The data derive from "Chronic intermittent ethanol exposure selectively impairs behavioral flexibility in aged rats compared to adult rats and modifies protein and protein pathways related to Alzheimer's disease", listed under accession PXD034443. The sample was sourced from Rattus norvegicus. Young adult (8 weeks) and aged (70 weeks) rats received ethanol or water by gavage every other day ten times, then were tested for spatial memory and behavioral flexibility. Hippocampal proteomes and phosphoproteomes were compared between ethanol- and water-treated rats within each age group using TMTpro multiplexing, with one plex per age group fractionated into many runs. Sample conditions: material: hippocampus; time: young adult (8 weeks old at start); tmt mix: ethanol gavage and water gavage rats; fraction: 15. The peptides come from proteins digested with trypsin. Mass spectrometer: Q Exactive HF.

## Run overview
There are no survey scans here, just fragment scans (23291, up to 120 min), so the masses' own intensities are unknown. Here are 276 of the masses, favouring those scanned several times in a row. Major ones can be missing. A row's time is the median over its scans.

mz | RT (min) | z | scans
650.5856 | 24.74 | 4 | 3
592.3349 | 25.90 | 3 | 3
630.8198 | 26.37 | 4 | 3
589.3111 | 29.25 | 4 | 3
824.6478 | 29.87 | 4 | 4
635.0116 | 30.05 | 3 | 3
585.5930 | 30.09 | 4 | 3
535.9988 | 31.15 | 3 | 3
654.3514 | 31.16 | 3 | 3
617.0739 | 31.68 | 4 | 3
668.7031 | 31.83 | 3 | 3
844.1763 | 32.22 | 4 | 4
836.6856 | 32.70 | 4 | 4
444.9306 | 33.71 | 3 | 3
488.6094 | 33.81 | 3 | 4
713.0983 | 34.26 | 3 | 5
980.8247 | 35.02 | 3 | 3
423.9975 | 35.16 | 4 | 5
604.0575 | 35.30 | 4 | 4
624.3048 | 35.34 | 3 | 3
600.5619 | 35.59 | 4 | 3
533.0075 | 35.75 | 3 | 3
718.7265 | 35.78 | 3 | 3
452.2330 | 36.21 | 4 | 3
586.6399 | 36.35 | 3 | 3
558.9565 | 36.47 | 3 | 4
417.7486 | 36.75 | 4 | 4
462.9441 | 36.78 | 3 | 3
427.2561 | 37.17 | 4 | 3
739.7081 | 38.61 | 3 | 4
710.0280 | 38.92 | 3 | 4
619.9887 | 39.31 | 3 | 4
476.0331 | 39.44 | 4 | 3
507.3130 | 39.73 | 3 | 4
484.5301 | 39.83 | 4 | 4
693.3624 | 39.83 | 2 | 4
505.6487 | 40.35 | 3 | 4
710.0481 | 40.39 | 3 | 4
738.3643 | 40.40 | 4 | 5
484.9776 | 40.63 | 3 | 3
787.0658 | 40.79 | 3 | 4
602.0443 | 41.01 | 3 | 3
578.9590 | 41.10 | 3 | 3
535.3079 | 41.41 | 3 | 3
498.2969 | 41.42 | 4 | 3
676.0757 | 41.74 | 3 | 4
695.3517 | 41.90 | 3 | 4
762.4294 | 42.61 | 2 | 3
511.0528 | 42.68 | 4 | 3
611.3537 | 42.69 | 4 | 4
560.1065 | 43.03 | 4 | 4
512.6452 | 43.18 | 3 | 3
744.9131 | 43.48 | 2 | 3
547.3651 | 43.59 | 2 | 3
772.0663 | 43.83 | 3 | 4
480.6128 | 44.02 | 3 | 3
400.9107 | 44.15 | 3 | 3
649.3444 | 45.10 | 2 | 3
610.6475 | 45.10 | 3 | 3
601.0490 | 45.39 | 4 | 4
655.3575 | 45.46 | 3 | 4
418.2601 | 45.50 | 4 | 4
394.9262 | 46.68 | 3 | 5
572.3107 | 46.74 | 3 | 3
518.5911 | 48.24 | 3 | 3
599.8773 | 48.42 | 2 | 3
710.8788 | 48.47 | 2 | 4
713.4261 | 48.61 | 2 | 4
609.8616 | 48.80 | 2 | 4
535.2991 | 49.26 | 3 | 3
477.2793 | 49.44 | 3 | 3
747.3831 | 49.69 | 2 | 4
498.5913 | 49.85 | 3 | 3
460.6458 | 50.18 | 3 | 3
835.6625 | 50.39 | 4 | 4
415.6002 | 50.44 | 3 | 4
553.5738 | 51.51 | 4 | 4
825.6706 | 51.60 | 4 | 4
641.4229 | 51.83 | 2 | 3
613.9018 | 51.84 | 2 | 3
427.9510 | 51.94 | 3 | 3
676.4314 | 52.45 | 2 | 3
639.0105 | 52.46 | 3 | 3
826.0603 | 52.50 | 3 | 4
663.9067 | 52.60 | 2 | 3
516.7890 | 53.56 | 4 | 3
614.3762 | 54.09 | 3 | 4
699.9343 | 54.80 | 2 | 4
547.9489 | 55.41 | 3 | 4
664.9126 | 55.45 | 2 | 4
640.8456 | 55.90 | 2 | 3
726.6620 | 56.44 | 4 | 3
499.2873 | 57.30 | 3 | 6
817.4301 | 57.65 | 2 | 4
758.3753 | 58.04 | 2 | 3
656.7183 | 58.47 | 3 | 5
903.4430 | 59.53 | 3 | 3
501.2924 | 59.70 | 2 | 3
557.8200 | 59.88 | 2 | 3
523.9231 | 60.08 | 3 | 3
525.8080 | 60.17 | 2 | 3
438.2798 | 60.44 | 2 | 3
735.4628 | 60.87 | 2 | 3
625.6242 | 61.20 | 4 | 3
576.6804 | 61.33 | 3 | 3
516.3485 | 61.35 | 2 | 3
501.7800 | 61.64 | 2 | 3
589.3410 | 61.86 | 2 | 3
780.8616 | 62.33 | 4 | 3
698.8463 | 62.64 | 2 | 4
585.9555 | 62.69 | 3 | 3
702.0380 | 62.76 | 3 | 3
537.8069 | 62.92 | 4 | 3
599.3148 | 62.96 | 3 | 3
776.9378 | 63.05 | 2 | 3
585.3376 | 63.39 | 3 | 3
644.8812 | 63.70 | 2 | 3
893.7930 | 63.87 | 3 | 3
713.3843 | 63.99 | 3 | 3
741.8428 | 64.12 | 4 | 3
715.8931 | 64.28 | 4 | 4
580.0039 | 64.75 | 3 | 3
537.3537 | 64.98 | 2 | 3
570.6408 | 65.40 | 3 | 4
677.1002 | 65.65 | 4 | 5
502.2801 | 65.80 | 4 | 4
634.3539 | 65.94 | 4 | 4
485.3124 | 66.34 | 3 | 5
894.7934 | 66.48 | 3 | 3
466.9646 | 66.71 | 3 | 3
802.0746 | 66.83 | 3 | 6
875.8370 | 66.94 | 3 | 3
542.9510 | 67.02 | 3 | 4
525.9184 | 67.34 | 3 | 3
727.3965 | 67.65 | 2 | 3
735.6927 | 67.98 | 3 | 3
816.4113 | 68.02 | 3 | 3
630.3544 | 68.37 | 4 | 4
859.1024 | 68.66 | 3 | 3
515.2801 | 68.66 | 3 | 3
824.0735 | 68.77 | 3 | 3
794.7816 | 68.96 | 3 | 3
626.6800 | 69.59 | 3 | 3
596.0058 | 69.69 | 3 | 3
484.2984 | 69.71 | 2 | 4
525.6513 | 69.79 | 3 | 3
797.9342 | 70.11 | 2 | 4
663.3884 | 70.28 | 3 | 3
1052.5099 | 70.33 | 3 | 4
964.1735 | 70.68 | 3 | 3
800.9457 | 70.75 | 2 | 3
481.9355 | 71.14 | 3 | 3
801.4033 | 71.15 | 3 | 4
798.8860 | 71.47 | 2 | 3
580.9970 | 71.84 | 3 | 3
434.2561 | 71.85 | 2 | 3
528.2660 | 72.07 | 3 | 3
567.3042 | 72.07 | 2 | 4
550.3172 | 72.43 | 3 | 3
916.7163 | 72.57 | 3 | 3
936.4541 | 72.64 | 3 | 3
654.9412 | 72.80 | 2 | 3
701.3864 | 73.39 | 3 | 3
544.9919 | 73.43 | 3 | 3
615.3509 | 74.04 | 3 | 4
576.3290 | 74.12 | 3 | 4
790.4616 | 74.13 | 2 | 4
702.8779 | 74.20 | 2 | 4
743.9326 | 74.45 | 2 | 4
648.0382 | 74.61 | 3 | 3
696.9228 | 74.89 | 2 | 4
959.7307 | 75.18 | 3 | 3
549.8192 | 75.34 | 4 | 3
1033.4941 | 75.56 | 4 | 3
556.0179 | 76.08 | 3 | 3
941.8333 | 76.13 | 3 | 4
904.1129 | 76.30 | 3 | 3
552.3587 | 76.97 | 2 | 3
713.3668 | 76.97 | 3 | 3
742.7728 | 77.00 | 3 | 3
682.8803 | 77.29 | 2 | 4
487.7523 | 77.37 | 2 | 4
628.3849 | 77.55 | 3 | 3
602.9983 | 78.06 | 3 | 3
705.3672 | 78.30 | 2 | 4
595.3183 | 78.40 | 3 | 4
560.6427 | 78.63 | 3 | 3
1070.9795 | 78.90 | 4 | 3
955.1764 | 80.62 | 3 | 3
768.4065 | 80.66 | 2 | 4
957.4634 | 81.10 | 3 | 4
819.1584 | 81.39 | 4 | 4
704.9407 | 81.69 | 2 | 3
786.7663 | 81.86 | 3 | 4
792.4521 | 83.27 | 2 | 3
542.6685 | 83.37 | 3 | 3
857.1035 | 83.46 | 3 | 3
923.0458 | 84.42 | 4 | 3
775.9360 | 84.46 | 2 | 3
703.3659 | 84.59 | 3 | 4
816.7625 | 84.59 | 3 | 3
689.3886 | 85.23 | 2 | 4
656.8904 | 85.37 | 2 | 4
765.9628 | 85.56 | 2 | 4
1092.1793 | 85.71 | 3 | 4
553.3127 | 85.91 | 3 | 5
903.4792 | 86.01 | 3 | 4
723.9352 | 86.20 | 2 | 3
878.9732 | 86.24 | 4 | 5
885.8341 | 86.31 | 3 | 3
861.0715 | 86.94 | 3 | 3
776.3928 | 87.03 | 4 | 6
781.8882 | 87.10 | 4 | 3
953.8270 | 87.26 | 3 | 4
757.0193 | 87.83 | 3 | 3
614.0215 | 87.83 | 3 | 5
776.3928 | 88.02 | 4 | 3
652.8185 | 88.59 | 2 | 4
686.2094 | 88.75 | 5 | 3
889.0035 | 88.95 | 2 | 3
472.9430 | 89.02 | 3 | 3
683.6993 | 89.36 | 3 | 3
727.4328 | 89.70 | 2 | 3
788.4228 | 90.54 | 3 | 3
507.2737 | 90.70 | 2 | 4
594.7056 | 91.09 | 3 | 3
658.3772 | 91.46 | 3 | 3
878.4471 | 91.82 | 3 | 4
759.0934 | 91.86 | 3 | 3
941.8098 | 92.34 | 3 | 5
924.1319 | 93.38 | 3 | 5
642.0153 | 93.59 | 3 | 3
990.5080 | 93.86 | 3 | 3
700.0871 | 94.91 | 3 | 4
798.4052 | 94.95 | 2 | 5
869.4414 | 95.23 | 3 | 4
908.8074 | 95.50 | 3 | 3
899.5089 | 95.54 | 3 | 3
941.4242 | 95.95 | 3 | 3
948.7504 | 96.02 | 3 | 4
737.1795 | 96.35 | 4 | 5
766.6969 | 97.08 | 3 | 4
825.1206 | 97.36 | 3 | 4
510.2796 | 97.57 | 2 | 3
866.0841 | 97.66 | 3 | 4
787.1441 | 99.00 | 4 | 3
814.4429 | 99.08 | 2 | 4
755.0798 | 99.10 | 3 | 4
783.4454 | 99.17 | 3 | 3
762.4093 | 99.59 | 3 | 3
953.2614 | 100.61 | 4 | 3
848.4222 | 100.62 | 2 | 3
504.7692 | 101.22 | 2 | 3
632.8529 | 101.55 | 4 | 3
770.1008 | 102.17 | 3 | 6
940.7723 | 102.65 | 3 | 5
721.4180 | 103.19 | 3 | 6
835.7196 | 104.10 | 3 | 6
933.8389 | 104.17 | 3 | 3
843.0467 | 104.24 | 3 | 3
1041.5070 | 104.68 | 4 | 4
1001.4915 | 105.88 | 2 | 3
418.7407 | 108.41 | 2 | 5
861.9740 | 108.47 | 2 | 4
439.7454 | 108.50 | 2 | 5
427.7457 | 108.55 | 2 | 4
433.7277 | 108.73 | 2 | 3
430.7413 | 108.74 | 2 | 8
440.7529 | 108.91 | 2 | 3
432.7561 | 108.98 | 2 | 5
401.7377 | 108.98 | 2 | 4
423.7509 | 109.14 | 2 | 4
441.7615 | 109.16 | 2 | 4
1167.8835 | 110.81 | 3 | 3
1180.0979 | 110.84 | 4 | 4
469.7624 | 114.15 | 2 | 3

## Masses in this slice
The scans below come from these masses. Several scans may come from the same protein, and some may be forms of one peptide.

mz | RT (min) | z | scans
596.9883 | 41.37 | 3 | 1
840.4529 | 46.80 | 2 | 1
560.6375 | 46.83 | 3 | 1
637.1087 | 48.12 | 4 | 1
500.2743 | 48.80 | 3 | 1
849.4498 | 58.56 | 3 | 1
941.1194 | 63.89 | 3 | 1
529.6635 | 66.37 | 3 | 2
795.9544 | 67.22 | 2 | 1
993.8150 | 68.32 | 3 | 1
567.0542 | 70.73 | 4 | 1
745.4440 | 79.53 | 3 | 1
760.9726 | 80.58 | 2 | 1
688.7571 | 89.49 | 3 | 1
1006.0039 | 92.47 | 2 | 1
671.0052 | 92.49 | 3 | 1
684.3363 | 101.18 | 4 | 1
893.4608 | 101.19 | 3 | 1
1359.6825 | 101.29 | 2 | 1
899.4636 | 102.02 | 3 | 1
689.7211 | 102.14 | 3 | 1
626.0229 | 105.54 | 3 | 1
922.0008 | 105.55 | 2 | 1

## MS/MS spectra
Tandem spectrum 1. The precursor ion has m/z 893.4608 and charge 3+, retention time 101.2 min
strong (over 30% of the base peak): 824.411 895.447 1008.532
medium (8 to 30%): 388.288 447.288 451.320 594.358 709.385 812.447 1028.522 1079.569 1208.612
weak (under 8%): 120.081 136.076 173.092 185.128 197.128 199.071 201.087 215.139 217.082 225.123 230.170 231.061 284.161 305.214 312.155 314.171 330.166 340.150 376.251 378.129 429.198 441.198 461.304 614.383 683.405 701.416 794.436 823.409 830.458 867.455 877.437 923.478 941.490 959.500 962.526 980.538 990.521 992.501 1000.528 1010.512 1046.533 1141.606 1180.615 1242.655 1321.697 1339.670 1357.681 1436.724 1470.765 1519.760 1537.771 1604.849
Rank 1: none found

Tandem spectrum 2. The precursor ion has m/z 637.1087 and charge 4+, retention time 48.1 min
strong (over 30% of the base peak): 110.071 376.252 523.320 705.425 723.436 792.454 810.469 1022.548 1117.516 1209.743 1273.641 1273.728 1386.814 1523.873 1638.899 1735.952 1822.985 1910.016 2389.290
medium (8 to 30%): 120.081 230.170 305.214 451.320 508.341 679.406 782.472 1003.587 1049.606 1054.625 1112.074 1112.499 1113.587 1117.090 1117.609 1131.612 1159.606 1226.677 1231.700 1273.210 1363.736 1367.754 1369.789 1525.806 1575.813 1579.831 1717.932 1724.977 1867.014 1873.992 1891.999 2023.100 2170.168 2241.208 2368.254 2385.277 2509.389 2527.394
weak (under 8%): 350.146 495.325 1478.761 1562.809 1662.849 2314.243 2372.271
Rank 1: (tmtpro)-AFLSSPDHLNRPINGNGK(tmtpro), 99%
Assignments:
110.071,H immonium
120.081,F immonium
305.214,tag ion
350.146,int PDH
376.252,b1
451.320,y1
495.325,a2
508.341,y2
523.320,b2
679.406,y4
705.425,b4-H2O
723.436,b4
782.472,a5
792.454,b5-H2O
810.469,b5
1003.587,y7
1022.548,b7
1131.612,a8
1159.606,b8
1273.210,prec++
1273.728,y9
1369.789,y10-NH3
1386.814,y10
1523.873,y11
1525.806,b11-NH3
1638.899,y12
1717.932,y13-H2O
1735.952,y13
1822.985,y14
1867.014,b14
1891.999,y15-H2O
1910.016,y15
2023.100,y16
2170.168,y17

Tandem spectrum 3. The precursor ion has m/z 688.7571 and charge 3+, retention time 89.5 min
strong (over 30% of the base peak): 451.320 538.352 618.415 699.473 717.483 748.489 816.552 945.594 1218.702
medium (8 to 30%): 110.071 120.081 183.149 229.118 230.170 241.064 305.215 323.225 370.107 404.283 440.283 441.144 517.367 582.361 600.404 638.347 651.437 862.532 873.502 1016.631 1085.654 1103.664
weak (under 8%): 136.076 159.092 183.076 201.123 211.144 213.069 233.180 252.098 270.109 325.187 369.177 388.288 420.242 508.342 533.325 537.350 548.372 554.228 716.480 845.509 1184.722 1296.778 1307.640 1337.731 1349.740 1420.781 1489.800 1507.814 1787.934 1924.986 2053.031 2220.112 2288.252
Rank 1: (tmtpro)-VLTVVEASVNPISK(tmtpro), 99%
Assignments:
183.149,int PI-CO
201.123,int TV
211.144,int PI
229.118,int VE
305.215,tag ion
325.187,int NPI
404.283,b1
451.320,y1
517.367,b2
538.352,y2
600.404,b3-H2O
618.415,b3
651.437,y3
699.473,b4-H2O
717.483,b4
748.489,y4
816.552,b5
845.509,y5-NH3
862.532,y5
945.594,b6
1016.631,b7
1085.654,b8-H2O
1103.664,b8
1184.722,b9-H2O

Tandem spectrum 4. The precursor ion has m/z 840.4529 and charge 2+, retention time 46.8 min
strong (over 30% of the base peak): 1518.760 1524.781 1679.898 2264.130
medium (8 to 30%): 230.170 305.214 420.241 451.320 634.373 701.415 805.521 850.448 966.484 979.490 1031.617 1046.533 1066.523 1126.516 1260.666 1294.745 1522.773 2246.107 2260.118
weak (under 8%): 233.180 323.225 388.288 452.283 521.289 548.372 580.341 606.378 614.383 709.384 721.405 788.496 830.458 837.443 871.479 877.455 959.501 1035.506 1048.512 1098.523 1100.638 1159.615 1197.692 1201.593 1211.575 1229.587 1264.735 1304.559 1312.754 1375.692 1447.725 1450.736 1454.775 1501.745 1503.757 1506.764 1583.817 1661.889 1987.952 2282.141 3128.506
Rank 1: (tmtpro)-DTLSEESYK(tmtpro), 99%
Assignments:
305.214,tag ion
420.241,b1
451.320,y1
521.289,b2
606.378,a3
614.383,y2
634.373,b3
701.415,y3
721.405,b4
830.458,y4
850.448,b5
959.501,y5
979.490,b6
1046.533,y6
1048.512,b7-H2O
1066.523,b7
1159.615,y7
1201.593,a8
1211.575,b8-H2O
1229.587,b8
1260.666,y8
1679.898,prec

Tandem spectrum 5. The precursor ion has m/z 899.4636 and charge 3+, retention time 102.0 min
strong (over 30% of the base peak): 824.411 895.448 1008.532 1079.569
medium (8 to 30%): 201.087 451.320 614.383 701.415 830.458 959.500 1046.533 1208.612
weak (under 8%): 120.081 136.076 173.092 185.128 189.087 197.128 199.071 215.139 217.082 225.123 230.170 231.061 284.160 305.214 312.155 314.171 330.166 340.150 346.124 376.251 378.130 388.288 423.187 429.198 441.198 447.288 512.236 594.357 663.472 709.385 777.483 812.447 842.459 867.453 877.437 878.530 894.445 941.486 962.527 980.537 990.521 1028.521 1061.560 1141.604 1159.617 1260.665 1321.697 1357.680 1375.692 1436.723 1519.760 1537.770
Relative to scan 4, the neutral mass is about 1016.48 Da heavier. Recurring here: scan 4's y1, y2, y3, y4, y5, y6, y7 and y8. Moved by the same mass: scan 4's b1 to 1436.723 (b11 here), b2 to 1537.770 (b12 here).
Rank 1: (tmtpro)-AAFDDAIAELDTLSEESYK(tmtpro), 99%
Assignments:
120.081,F immonium
136.076,Y immonium
173.092,int AE-CO
185.128,int AI
189.087,int DT-CO
197.128,int TL-H2O
199.071,int DT-H2O
201.087,int AE
215.139,int TL
217.082,int DT
231.061,int DD
305.214,tag ion
312.155,int LDT-H2O
314.171,int IAE
330.166,int LDT
346.124,int SEE
376.251,b1
378.130,int FDD
429.198,int AELD
447.288,b2
451.320,y1
594.357,b3
614.383,y2
701.415,y3
709.385,b4
812.447,y4-H2O
824.411,b5
830.458,y4
867.453,a6
877.437,b6-H2O
895.448,b6
941.486,y5-H2O
959.500,y5
980.537,a7
990.521,b7-H2O
1008.532,b7
1028.521,y6-H2O
1046.533,y6
1061.560,b8-H2O
1079.569,b8
1141.604,y7-H2O
1159.617,y7
1208.612,b9
1260.665,y8
1321.697,b10
1357.680,y9-H2O
1375.692,y9
1436.723,b11
1519.760,b12-H2O
1537.770,b12

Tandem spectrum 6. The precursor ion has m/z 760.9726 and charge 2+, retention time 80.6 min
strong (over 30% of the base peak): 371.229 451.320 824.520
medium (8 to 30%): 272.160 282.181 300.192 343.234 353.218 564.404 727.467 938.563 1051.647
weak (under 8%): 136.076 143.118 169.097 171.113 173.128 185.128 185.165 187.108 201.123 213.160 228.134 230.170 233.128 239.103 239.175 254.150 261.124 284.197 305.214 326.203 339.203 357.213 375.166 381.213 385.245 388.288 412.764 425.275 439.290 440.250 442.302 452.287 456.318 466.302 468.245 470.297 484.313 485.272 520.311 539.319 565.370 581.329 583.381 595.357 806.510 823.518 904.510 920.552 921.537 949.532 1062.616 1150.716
Rank 1: VSLAVLNPYIK(tmtpro), 99%
Assignments:
136.076,Y immonium
143.118,int AV-CO
169.097,b2-H2O
171.113,int AV
173.128,int SL-CO
185.128,int LA
185.165,int VL-CO
187.108,b2
201.123,int SL
213.160,int VL
228.134,int LN
233.128,int PY-CO
254.150,int SLA-H2O
261.124,int PY
272.160,int SLA
282.181,b3-H2O
284.197,int LAV
300.192,b3
305.214,tag ion
343.234,a4
353.218,b4-H2O
371.229,b4
375.166,int NPY
442.302,a5
451.320,y1
452.287,b5-H2O
470.297,b5
564.404,y2
565.370,b6-H2O
583.381,b6
727.467,y3
806.510,y4-H2O
824.520,y4
921.537,y5-NH3
938.563,y5
1051.647,y6
1150.716,y7

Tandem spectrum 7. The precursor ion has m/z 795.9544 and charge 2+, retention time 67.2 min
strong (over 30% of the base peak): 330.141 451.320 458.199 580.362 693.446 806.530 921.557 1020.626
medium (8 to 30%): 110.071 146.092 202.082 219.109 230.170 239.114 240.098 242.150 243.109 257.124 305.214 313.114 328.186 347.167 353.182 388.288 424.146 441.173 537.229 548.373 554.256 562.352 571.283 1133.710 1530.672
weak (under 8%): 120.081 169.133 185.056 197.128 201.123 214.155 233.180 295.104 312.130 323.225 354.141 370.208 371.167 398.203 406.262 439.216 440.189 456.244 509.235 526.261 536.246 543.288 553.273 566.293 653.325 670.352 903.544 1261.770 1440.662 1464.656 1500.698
Rank 1: SNQQLVDIIEK(tmtpro), 99%
Assignments:
185.056,b2-NH3
202.082,b2
214.155,int QL-CO
242.150,int QL
243.109,int NQ
257.124,int QQ
305.214,tag ion
312.130,b3-H2O
313.114,b3-NH3
328.186,int LVD
330.141,b3
370.208,int QQL
371.167,int NQQ
440.189,b4-H2O
441.173,b4-NH3
451.320,y1
456.244,int QLVD
458.199,b4
543.288,a5
553.273,b5-H2O
554.256,b5-NH3
562.352,y2-H2O
571.283,b5
580.362,y2
653.325,b6-NH3
670.352,b6
693.446,y3
806.530,y4
903.544,y5-H2O
921.557,y5
1020.626,y6
1133.710,y7
1261.770,y8

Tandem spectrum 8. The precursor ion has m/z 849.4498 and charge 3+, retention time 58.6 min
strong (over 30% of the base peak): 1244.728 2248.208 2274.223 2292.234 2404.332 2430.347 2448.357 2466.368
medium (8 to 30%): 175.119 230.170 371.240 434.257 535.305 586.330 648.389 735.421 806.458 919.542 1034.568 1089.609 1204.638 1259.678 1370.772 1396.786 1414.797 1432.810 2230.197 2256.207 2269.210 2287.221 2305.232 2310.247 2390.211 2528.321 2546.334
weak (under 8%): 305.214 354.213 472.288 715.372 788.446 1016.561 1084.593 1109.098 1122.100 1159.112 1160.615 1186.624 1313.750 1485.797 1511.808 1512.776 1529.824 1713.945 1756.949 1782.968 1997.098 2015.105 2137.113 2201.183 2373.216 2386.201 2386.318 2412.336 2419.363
Rank 1: (tmtpro)-ETISAIDTS(ph)PK(tmtpro)ENTPVR, 98%
Assignments:
175.119,y1
305.214,tag ion
354.213,y3-NH3
371.240,y3
434.257,b1
472.288,y4
535.305,b2
586.330,y5
648.389,b3
715.372,y6
735.421,b4
788.446,b5-H2O
806.458,b5
919.542,b6
1016.561,b7-H2O
1034.568,b7
1186.624,b16++
1204.638,b9-H3PO4
1244.728,y8
1313.750,y9-H3PO4
1414.797,y10-H3PO4
1512.776,y10
1529.824,y11-H3PO4
1713.945,y13-H3PO4
2015.105,y16-H3PO4
2546.334,prec

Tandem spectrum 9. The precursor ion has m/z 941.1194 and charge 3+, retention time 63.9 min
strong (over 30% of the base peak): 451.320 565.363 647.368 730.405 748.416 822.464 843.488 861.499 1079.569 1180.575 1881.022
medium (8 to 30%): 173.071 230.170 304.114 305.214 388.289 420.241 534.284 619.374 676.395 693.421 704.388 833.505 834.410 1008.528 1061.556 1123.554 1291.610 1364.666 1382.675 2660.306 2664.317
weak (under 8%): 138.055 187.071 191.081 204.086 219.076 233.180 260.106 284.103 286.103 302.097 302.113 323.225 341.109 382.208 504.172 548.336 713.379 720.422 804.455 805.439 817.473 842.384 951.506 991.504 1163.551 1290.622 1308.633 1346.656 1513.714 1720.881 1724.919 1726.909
Rank 1: (tmtpro)-DNLTLW(diox)TSDMQGDGEEQNK(tmtpro), 90%
Assignments:
187.071,int GE
260.106,int MQ
286.103,int TSD-H2O
302.097,int DGE
304.114,int TSD
305.214,tag ion
420.241,b1
451.320,y1
534.284,b2
548.336,y2-NH3
565.363,y2
619.374,a3
647.368,b3
676.395,y3-NH3
693.421,y3
720.422,a4
730.405,b4-H2O
748.416,b4
804.455,y4-H2O
805.439,y4-NH3
822.464,y4
833.505,a5
843.488,b5-H2O
861.499,b5
951.506,y5
991.504,y6-NH3
1008.528,y6
1061.556,b6-H2O
1079.569,b6
1123.554,y7
1163.551,y8-NH3
1180.575,y8
1290.622,y9-H2O
1291.610,y9-NH3
1308.633,y9
1364.666,b9-H2O
1382.675,b9
1513.714,b10

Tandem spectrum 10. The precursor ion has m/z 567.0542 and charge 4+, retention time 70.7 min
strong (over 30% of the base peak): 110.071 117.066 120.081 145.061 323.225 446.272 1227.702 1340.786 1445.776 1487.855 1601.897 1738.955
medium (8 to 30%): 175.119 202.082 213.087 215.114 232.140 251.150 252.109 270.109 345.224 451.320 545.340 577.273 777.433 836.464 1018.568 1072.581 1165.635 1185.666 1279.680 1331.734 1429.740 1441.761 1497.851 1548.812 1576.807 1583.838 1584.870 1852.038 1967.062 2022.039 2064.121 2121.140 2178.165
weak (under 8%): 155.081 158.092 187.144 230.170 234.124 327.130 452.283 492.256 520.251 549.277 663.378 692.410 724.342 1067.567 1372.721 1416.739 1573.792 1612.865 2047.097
Rank 1: (tmtpro)-SGGPDLHNFISSGFVTLGR, 90%
Assignments:
110.071,H immonium
120.081,F immonium
158.092,y1-NH3
175.119,y1
215.114,y2-NH3
232.140,y2
270.109,int GPD
327.130,int GGPD
345.224,y3
446.272,y4
545.340,y5
577.273,int PDLHN
692.410,y6
724.342,int PDLHNF
836.464,y8
1018.568,y10-H2O
1165.635,y11-H2O
1279.680,y12-H2O
1416.739,y13-H2O
1429.740,b11
1573.792,b13

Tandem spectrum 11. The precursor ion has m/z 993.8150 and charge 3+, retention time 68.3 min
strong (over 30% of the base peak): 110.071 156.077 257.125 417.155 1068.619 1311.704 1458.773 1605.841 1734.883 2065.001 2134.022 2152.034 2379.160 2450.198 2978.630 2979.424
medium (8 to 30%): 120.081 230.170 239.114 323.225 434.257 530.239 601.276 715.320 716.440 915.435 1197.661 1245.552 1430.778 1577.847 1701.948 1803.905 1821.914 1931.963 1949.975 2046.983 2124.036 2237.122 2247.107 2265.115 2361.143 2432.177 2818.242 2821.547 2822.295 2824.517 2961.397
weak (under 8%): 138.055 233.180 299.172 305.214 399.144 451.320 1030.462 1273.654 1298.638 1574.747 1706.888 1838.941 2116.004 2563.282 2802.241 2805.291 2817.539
Rank 1: (tmtpro)-ESK(tmtpro)DENFFESQDSINALC(cam)TH, 99%
Assignments:
110.071,H immonium
120.081,F immonium
156.077,y1
239.114,y2-H2O
257.125,y2
299.172,int INA
305.214,tag ion
399.144,y3-H2O
417.155,y3
434.257,b1
530.239,y4
601.276,y5
715.320,y6
915.435,y8
1030.462,y9
1068.619,b4
1197.661,b5
1245.552,y11
1311.704,b6
1430.778,a7
1458.773,b7
1577.847,a8
1605.841,b8
1706.888,a9
1734.883,b9
1803.905,b10-H2O
1821.914,b10
1931.963,b11-H2O
1949.975,b11
2046.983,b12-H2O
2065.001,b12
2124.036,a13
2134.022,b13-H2O
2152.034,b13
2237.122,a14
2247.107,b14-H2O
2265.115,b14
2361.143,b15-H2O
2379.160,b15
2432.177,b16-H2O
2450.198,b16
2563.282,b17
2979.424,prec

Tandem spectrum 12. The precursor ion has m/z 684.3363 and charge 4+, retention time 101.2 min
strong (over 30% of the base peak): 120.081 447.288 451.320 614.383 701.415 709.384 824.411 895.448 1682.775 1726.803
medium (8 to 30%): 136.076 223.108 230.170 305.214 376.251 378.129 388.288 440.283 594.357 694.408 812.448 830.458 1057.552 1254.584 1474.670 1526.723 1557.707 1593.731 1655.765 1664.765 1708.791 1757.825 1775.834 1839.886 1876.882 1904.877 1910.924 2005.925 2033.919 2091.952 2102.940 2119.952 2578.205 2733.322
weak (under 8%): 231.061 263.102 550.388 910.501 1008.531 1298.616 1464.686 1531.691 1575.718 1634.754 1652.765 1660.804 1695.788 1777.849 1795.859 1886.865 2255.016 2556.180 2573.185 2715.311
Against scan 5, this peptide measures about 37.95 Da heavier. The peaks in common include scan 5's b4, b5, b6, b7, y1, y2, y3 and y4. Moved by the same mass: that scan's b11 to 1474.670, b12 to 1575.718.
Rank 1: (tmtpro)-AAFDDAIAELDTLSEESYK(tmtpro) and a calcium ion in place of two protons (+37.947 Da), position not fixed by the fragments, 90%
Assignments:
120.081,F immonium
136.076,Y immonium
231.061,int DD
263.102,int FD
305.214,tag ion
376.251,b1
378.129,int FDD
447.288,b2
451.320,y1
594.357,b3
614.383,y2
701.415,y3
709.384,b4
812.448,y4-H2O
824.411,b5
830.458,y4
895.448,b6
1008.531,b7
1474.670,b11
1526.723,y10
1557.707,b12-H2O
1575.718,b12
1655.765,y11
1708.791,y12-H2O
1726.803,y12
1757.825,b14-H2O
1775.834,b14
1839.886,y13
1876.882,a15
1886.865,b15-H2O
1904.877,b15
1910.924,y14
2005.925,a16
2033.919,b16
2102.940,b17-H2O

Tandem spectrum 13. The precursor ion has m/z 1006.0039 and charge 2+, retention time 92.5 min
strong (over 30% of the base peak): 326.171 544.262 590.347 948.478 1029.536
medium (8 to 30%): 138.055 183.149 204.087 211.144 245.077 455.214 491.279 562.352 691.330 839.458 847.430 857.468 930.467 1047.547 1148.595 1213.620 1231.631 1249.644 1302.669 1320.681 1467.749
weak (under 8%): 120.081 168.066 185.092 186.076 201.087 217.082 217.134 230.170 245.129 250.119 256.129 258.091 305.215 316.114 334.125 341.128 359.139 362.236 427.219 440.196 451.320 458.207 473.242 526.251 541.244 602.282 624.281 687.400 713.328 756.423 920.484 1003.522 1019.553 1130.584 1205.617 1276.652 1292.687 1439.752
Rank 1: (tmtpro)-GEVPC(cam)TVTTAFPLDEA, 99%
Assignments:
120.081,F immonium
183.149,int PL-CO
201.087,y2-H2O
211.144,int PL
217.082,int DE-CO
217.134,int FP-CO
245.077,int DE
245.129,int FP
258.091,int PC(cam)
305.215,tag ion
316.114,y3-H2O
326.171,int EVP
334.125,y3
341.128,int PC(cam)T-H2O
359.139,int PC(cam)T
362.236,b1
455.214,int PLDE
458.207,int VPC(cam)T
473.242,int FPLD
491.279,b2
526.251,y5-H2O
544.262,y5
562.352,a3
590.347,b3
687.400,b4
691.330,y6
847.430,b5
920.484,a6
930.467,b6-H2O
948.478,b6
1019.553,a7
1029.536,b7-H2O
1047.547,b7
1130.584,b8-H2O
1148.595,b8
1231.631,b9-H2O
1249.644,b9
1292.687,a10
1302.669,b10-H2O
1320.681,b10
1439.752,a11
1467.749,b11

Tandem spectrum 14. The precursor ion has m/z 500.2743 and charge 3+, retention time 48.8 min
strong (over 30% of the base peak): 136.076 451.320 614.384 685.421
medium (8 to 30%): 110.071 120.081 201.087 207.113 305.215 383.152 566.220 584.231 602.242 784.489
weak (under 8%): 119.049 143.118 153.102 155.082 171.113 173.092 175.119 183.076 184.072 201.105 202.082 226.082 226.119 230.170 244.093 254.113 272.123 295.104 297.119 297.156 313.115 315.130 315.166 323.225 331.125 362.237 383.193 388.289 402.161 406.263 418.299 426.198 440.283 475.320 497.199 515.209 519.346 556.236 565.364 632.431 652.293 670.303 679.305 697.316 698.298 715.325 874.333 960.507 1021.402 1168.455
Rank 1: EAAENSLVAYK(tmtpro), 99%
Assignments:
136.076,Y immonium
143.118,int VA-CO
171.113,int VA
173.092,a2
183.076,b2-H2O
184.072,int NS-H2O
201.087,b2
202.082,int NS
226.082,int EN-H2O
244.093,int EN
254.113,b3-H2O
272.123,b3
297.119,int AEN-H2O
297.156,int NSL-H2O
305.215,tag ion
313.115,int ENS-H2O
315.130,int AEN
315.166,int NSL
331.125,int ENS
383.152,b4-H2O
402.161,int AENS
451.320,y1
497.199,b5-H2O
515.209,b5
584.231,b6-H2O
602.242,b6
614.384,y2
685.421,y3
697.316,b7-H2O
698.298,b7-NH3
715.325,b7
784.489,y4

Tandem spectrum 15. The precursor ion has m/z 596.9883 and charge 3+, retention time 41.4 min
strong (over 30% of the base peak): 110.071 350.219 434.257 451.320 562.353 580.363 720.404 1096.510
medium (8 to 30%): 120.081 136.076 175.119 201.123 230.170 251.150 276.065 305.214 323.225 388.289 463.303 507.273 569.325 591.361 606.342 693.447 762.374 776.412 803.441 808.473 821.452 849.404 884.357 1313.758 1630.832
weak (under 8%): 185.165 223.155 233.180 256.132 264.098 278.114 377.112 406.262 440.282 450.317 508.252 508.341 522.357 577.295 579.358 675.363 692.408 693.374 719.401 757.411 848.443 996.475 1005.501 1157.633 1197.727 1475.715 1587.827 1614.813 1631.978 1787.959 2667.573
Rank 1: IVHLQETC(cam)DLEK(tmtpro), 99%
Assignments:
110.071,H immonium
185.165,a2
223.155,int HL-CO
251.150,int HL
276.065,int C(cam)D
305.214,tag ion
350.219,b3
377.112,int TC(cam)D
451.320,y1
463.303,b4
508.252,int HLQE
562.353,y2-H2O
580.363,y2
591.361,b5
692.408,a6
693.447,y3
720.404,b6
803.441,b7-H2O
808.473,y4
821.452,b7
1096.510,b9

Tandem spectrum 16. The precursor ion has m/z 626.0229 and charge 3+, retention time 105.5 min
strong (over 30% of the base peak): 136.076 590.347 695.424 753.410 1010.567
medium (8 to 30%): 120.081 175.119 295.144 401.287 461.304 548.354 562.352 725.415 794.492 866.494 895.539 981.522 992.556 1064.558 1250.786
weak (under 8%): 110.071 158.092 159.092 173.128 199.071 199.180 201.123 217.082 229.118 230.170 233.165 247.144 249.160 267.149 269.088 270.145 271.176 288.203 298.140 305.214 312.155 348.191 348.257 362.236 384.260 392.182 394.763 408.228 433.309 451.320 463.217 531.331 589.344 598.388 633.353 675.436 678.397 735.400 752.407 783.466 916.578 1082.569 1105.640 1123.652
Rank 1: (tmtpro)-GVEYLDTVFFILR, 99%
Assignments:
120.081,F immonium
136.076,Y immonium
158.092,y1-NH3
173.128,int TV-CO
175.119,y1
199.071,int DT-H2O
201.123,int TV
217.082,int DT
229.118,int VE
247.144,int VF
267.149,int FF-CO
271.176,y2-NH3
288.203,y2
295.144,int FF
305.214,tag ion
348.191,int TVF
362.236,b1
384.260,y3-NH3
392.182,int VEY
401.287,y3
408.228,int FFI
433.309,a2
461.304,b2
463.217,int DTVF
531.331,y4-NH3
548.354,y4
562.352,a3
590.347,b3
678.397,y5-NH3
695.424,y5
725.415,a4
735.400,b4-H2O
753.410,b4
794.492,y6
866.494,b5
895.539,y7
981.522,b6
992.556,y8-H2O
1010.567,y8
1064.558,b7-H2O
1082.569,b7
1105.640,y9-H2O
1123.652,y9

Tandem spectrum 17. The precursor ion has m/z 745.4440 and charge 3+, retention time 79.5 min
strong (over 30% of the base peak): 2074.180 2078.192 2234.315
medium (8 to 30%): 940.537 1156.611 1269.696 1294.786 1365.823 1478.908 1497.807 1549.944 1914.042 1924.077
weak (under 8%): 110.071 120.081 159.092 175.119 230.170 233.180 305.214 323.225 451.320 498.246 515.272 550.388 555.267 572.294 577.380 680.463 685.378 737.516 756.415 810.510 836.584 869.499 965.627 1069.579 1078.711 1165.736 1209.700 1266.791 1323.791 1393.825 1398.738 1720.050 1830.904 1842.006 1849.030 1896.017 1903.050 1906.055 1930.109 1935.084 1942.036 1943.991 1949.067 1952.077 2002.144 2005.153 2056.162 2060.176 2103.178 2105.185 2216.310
Rank 1: (tmtpro)-K(tmtpro)VELSEALALGPGWR, 99%
Assignments:
159.092,W immonium
175.119,y1
305.214,tag ion
498.246,y4-NH3
515.272,y4
555.267,y5-NH3
572.294,y5
685.378,y6
737.516,b1
756.415,y7
836.584,b2
869.499,y8
940.537,y9
965.627,b3
1069.579,y10
1078.711,b4
1156.611,y11
1165.736,b5
1266.791,a6
1269.696,y12
1294.786,b6
1365.823,b7
1398.738,y13
1478.908,b8
1497.807,y14
1549.944,b9
1720.050,b11
2234.315,prec

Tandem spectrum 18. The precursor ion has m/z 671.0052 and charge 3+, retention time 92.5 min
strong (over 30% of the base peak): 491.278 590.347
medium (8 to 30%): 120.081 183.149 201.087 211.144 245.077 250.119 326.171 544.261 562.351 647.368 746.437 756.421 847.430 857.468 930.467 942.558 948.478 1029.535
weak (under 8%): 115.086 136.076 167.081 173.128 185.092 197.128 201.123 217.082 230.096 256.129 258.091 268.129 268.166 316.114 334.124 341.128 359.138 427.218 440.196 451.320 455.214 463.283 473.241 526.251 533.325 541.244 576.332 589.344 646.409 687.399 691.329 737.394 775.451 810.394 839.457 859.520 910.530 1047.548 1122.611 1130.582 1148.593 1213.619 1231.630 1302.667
Same neutral mass as scan 13, at another charge and at about the same time. Recurring here: that scan's b4, b5, b6, b7, b8, y3, y5 and y6.
Rank 1: (tmtpro)-GEVPC(cam)TVTTAFPLDEA, 99%
Assignments:
120.081,F immonium
173.128,int TV-CO
183.149,int PL-CO
197.128,int VP
201.087,y2-H2O
201.123,int TV
211.144,int PL
217.082,int DE-CO
230.096,int PC(cam)-CO
245.077,int DE
258.091,int PC(cam)
316.114,y3-H2O
326.171,int EVP
334.124,y3
341.128,int PC(cam)T-H2O
359.138,int PC(cam)T
455.214,int PLDE
463.283,a2
473.241,int FPLD
491.278,b2
526.251,y5-H2O
544.261,y5
562.351,a3
590.347,b3
687.399,b4
691.329,y6
847.430,b5
930.467,b6-H2O
948.478,b6
1029.535,b7-H2O
1047.548,b7
1130.582,b8-H2O
1148.593,b8
1231.630,b9-H2O
1302.667,b10-H2O

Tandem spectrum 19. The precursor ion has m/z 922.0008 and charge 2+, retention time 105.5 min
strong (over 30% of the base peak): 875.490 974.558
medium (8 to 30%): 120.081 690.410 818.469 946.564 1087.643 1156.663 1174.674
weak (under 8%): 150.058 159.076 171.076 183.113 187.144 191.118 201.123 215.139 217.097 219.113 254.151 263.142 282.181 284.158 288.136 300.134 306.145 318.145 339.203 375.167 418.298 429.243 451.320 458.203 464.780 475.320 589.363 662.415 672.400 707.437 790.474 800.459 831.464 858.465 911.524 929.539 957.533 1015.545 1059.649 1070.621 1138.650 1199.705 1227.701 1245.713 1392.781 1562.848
Rank 1: (tmtpro)-LGNTQGVISAFSTIM, 99%
Assignments:
120.081,F immonium
150.058,y1
159.076,int SA
183.113,int IS-H2O
187.144,int TI-CO
191.118,int AF-CO
201.123,int IS
215.139,int TI
219.113,int AF
263.142,y2
288.136,int SAF-H2O
306.145,int SAF
418.298,b1
475.320,b2
589.363,b3
662.415,a4
672.400,b4-H2O
690.410,b4
790.474,a5
800.459,b5-H2O
818.469,b5
858.465,b6-NH3
875.490,b6
946.564,a7
957.533,b7-NH3
974.558,b7
1059.649,a8
1070.621,b8-NH3
1087.643,b8
1156.663,b9-H2O
1174.674,b9
1227.701,b10-H2O
1245.713,b10
1392.781,b11
1562.848,b13-H2O

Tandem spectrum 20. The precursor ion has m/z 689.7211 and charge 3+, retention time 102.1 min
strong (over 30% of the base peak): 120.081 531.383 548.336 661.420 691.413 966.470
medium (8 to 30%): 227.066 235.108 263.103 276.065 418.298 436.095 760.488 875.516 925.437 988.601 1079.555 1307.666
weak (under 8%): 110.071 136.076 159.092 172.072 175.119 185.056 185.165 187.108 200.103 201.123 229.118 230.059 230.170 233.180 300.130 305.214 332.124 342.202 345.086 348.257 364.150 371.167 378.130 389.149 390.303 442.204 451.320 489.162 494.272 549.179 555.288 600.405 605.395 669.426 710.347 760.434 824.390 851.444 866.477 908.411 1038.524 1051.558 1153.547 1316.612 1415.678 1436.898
Rank 1: (tmtpro)-LIC(cam)C(cam)DILDVLD(-h2o)K(tmtpro), 90%
Assignments:
201.123,int DI-CO
229.118,int DI
276.065,int C(cam)D
305.214,tag ion
342.202,int DIL
389.149,int C(cam)DI
390.303,a1
418.298,b1
436.095,int C(cam)C(cam)D
451.320,y1
531.383,b2
548.336,y2
549.179,int IC(cam)C(cam)D
661.420,y3
691.413,b3
760.488,y4
851.444,b4
875.516,y5
966.470,b5
988.601,y6
1051.558,a6
1079.555,b6
1307.666,b8

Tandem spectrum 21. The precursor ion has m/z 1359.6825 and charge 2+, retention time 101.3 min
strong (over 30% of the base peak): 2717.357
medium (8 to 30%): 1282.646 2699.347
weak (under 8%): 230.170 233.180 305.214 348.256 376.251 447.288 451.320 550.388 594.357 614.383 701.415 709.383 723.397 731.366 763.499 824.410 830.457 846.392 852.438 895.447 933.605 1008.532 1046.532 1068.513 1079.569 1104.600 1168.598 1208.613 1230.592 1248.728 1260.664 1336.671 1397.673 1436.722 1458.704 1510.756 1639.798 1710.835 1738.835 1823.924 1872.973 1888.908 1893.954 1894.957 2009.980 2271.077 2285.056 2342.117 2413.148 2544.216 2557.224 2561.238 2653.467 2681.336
Relative to scan 5, this peptide measures about 21.98 Da heavier. The peaks in common include that scan's b7, b8, b9, b11, y1, y2, y3 and y4. Moved by the same mass: scan 5's y6 to 1068.513, y8 to 1282.646, y9 to 1397.673.
Rank 1: (tmtpro)-AAFDDAIAELDTLSEESYK(tmtpro) with a sodium ion in place of a proton (+21.982 Da); the site is not settled, 90%
Assignments:
305.214,tag ion
348.256,a1
376.251,b1
447.288,b2
451.320,y1
594.357,b3
614.383,y2
701.415,y3
709.383,b4
824.410,b5
830.457,y4
895.447,b6
1008.532,b7
1068.513,y6
1079.569,b8
1208.613,b9
1282.646,y8
1397.673,y9
1436.722,b11
1510.756,y10
1639.798,y11
1710.835,y12
1823.924,y13
1888.908,b15
1894.957,y14
2009.980,y15

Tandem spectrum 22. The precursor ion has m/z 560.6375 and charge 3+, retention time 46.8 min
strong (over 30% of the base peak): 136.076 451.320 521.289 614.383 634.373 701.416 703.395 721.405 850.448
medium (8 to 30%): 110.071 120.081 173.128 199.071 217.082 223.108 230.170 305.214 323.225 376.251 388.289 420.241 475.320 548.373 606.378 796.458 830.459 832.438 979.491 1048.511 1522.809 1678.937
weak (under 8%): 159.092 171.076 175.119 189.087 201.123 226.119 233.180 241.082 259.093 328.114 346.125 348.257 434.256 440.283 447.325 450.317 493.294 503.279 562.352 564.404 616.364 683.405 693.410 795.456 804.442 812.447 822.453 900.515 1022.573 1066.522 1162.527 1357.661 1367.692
The same neutral mass as scan 4, at another charge and at about the same time. The peaks in common include that scan's b4, b5, b6, b7, y1, y2, y3 and y4.
Rank 1: (tmtpro)-DTLSEESYK(tmtpro), 99%
Assignments:
136.076,Y immonium
173.128,int LS-CO
189.087,int SE-CO
199.071,int SE-H2O
201.123,int LS
217.082,int SE
241.082,int EE-H2O
259.093,int EE
305.214,tag ion
328.114,int SEE-H2O
346.125,int SEE
420.241,b1
451.320,y1
493.294,a2
503.279,b2-H2O
521.289,b2
606.378,a3
614.383,y2
616.364,b3-H2O
634.373,b3
683.405,y3-H2O
693.410,a4
701.416,y3
703.395,b4-H2O
721.405,b4
812.447,y4-H2O
822.453,a5
830.459,y4
832.438,b5-H2O
850.448,b5
979.491,b6
1048.511,b7-H2O
1066.522,b7

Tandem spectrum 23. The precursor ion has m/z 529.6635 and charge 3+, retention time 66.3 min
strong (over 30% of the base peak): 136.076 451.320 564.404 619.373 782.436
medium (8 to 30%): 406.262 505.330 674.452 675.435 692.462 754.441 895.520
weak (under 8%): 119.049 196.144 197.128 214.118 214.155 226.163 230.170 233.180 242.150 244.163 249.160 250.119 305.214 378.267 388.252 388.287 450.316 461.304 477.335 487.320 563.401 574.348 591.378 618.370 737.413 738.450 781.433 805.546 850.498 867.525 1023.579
Rank 1: (tmtpro)-TVNYIQLK(tmtpro), 99%
Assignments:
136.076,Y immonium
214.118,int VN
214.155,int IQ-CO
226.163,y1++
242.150,int IQ
305.214,tag ion
378.267,a1
406.262,b1
451.320,y1
477.335,a2
487.320,b2-H2O
505.330,b2
564.404,y2
591.378,a3
619.373,b3
674.452,y3-H2O
675.435,y3-NH3
692.462,y3
754.441,a4
782.436,b4
805.546,y4
867.525,a5
895.520,b5
1023.579,b6

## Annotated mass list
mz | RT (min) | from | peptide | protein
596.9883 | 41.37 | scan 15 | IVHLQETC(cam)DLEK(tmtpro) | Nln
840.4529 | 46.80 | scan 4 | (tmtpro)-DTLSEESYK(tmtpro) | Ywhae (or a close relative)
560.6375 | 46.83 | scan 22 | (tmtpro)-DTLSEESYK(tmtpro) | Ywhae (or a close relative)
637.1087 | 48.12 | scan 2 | (tmtpro)-AFLSSPDHLNRPINGNGK(tmtpro) | Gstp1
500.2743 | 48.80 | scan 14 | EAAENSLVAYK(tmtpro) | Ywhae
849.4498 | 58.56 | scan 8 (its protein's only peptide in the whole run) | (tmtpro)-ETISAIDTS(ph)PK(tmtpro)ENTPVR | Shisa6 (rests on one peptide)
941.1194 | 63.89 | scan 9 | (tmtpro)-DNLTLW(diox)TSDMQGDGEEQNK(tmtpro) | Ywhae
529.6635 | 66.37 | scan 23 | (tmtpro)-TVNYIQLK(tmtpro) | Twf2
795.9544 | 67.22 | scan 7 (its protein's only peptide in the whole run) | SNQQLVDIIEK(tmtpro) | Amine oxidase (Q7TP38) (rests on one peptide)
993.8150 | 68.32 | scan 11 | (tmtpro)-ESK(tmtpro)DENFFESQDSINALC(cam)TH | Armt1
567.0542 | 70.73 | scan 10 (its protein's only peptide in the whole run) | (tmtpro)-SGGPDLHNFISSGFVTLGR | Shisa6 (rests on one peptide)
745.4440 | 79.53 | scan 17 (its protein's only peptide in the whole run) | (tmtpro)-K(tmtpro)VELSEALALGPGWR | Nudt16 (rests on one peptide)
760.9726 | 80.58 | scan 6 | VSLAVLNPYIK(tmtpro) | Atp5po
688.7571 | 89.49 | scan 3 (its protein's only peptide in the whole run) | (tmtpro)-VLTVVEASVNPISK(tmtpro) | Erbin (rests on one peptide)
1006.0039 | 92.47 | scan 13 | (tmtpro)-GEVPC(cam)TVTTAFPLDEA | Atp5po
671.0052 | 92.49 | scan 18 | (tmtpro)-GEVPC(cam)TVTTAFPLDEA | Atp5po
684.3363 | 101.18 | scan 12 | (tmtpro)-AAFDDAIAELDTLSEESYK(tmtpro) and a calcium ion in place of two protons (+37.947 Da), position not fixed by the fragments | Ywhae
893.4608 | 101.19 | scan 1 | unknown | -
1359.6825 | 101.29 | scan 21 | (tmtpro)-AAFDDAIAELDTLSEESYK(tmtpro), carrying a sodium ion in place of a proton (+21.982 Da) at an undetermined site | Ywhae
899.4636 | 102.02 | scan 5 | (tmtpro)-AAFDDAIAELDTLSEESYK(tmtpro) | Ywhae
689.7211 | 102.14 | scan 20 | (tmtpro)-LIC(cam)C(cam)DILDVLD(-h2o)K(tmtpro) | Ywhae
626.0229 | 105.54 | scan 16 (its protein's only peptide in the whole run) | (tmtpro)-GVEYLDTVFFILR | Elovl4 (rests on one peptide)
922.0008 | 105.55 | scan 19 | (tmtpro)-LGNTQGVISAFSTIM | Atp5po

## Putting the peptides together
- Scans 4, 5, 9, 12, 14, 20, 21 and 22: 5 peptides of 14-3-3 protein epsilon (Ywhae, P62260). These scans cover residues 95-106, 143-153, 197-215 and 226-244 of its 255 residues. 1 of the peptides could also come from a close relative.
- Scans 6, 13, 18 and 19: 3 peptides of ATP synthase peripheral stalk subunit OSCP, mitochondrial (Atp5po, Q06647). These scans cover residues 74-84, 118-132 and 137-152 of its 213 residues.
- Scans 8 and 10: 2 peptides of Shisa family member 6 (Shisa6, A0A8I6AEE6). These scans cover residues 235-251 and 278-296 of its 553 residues.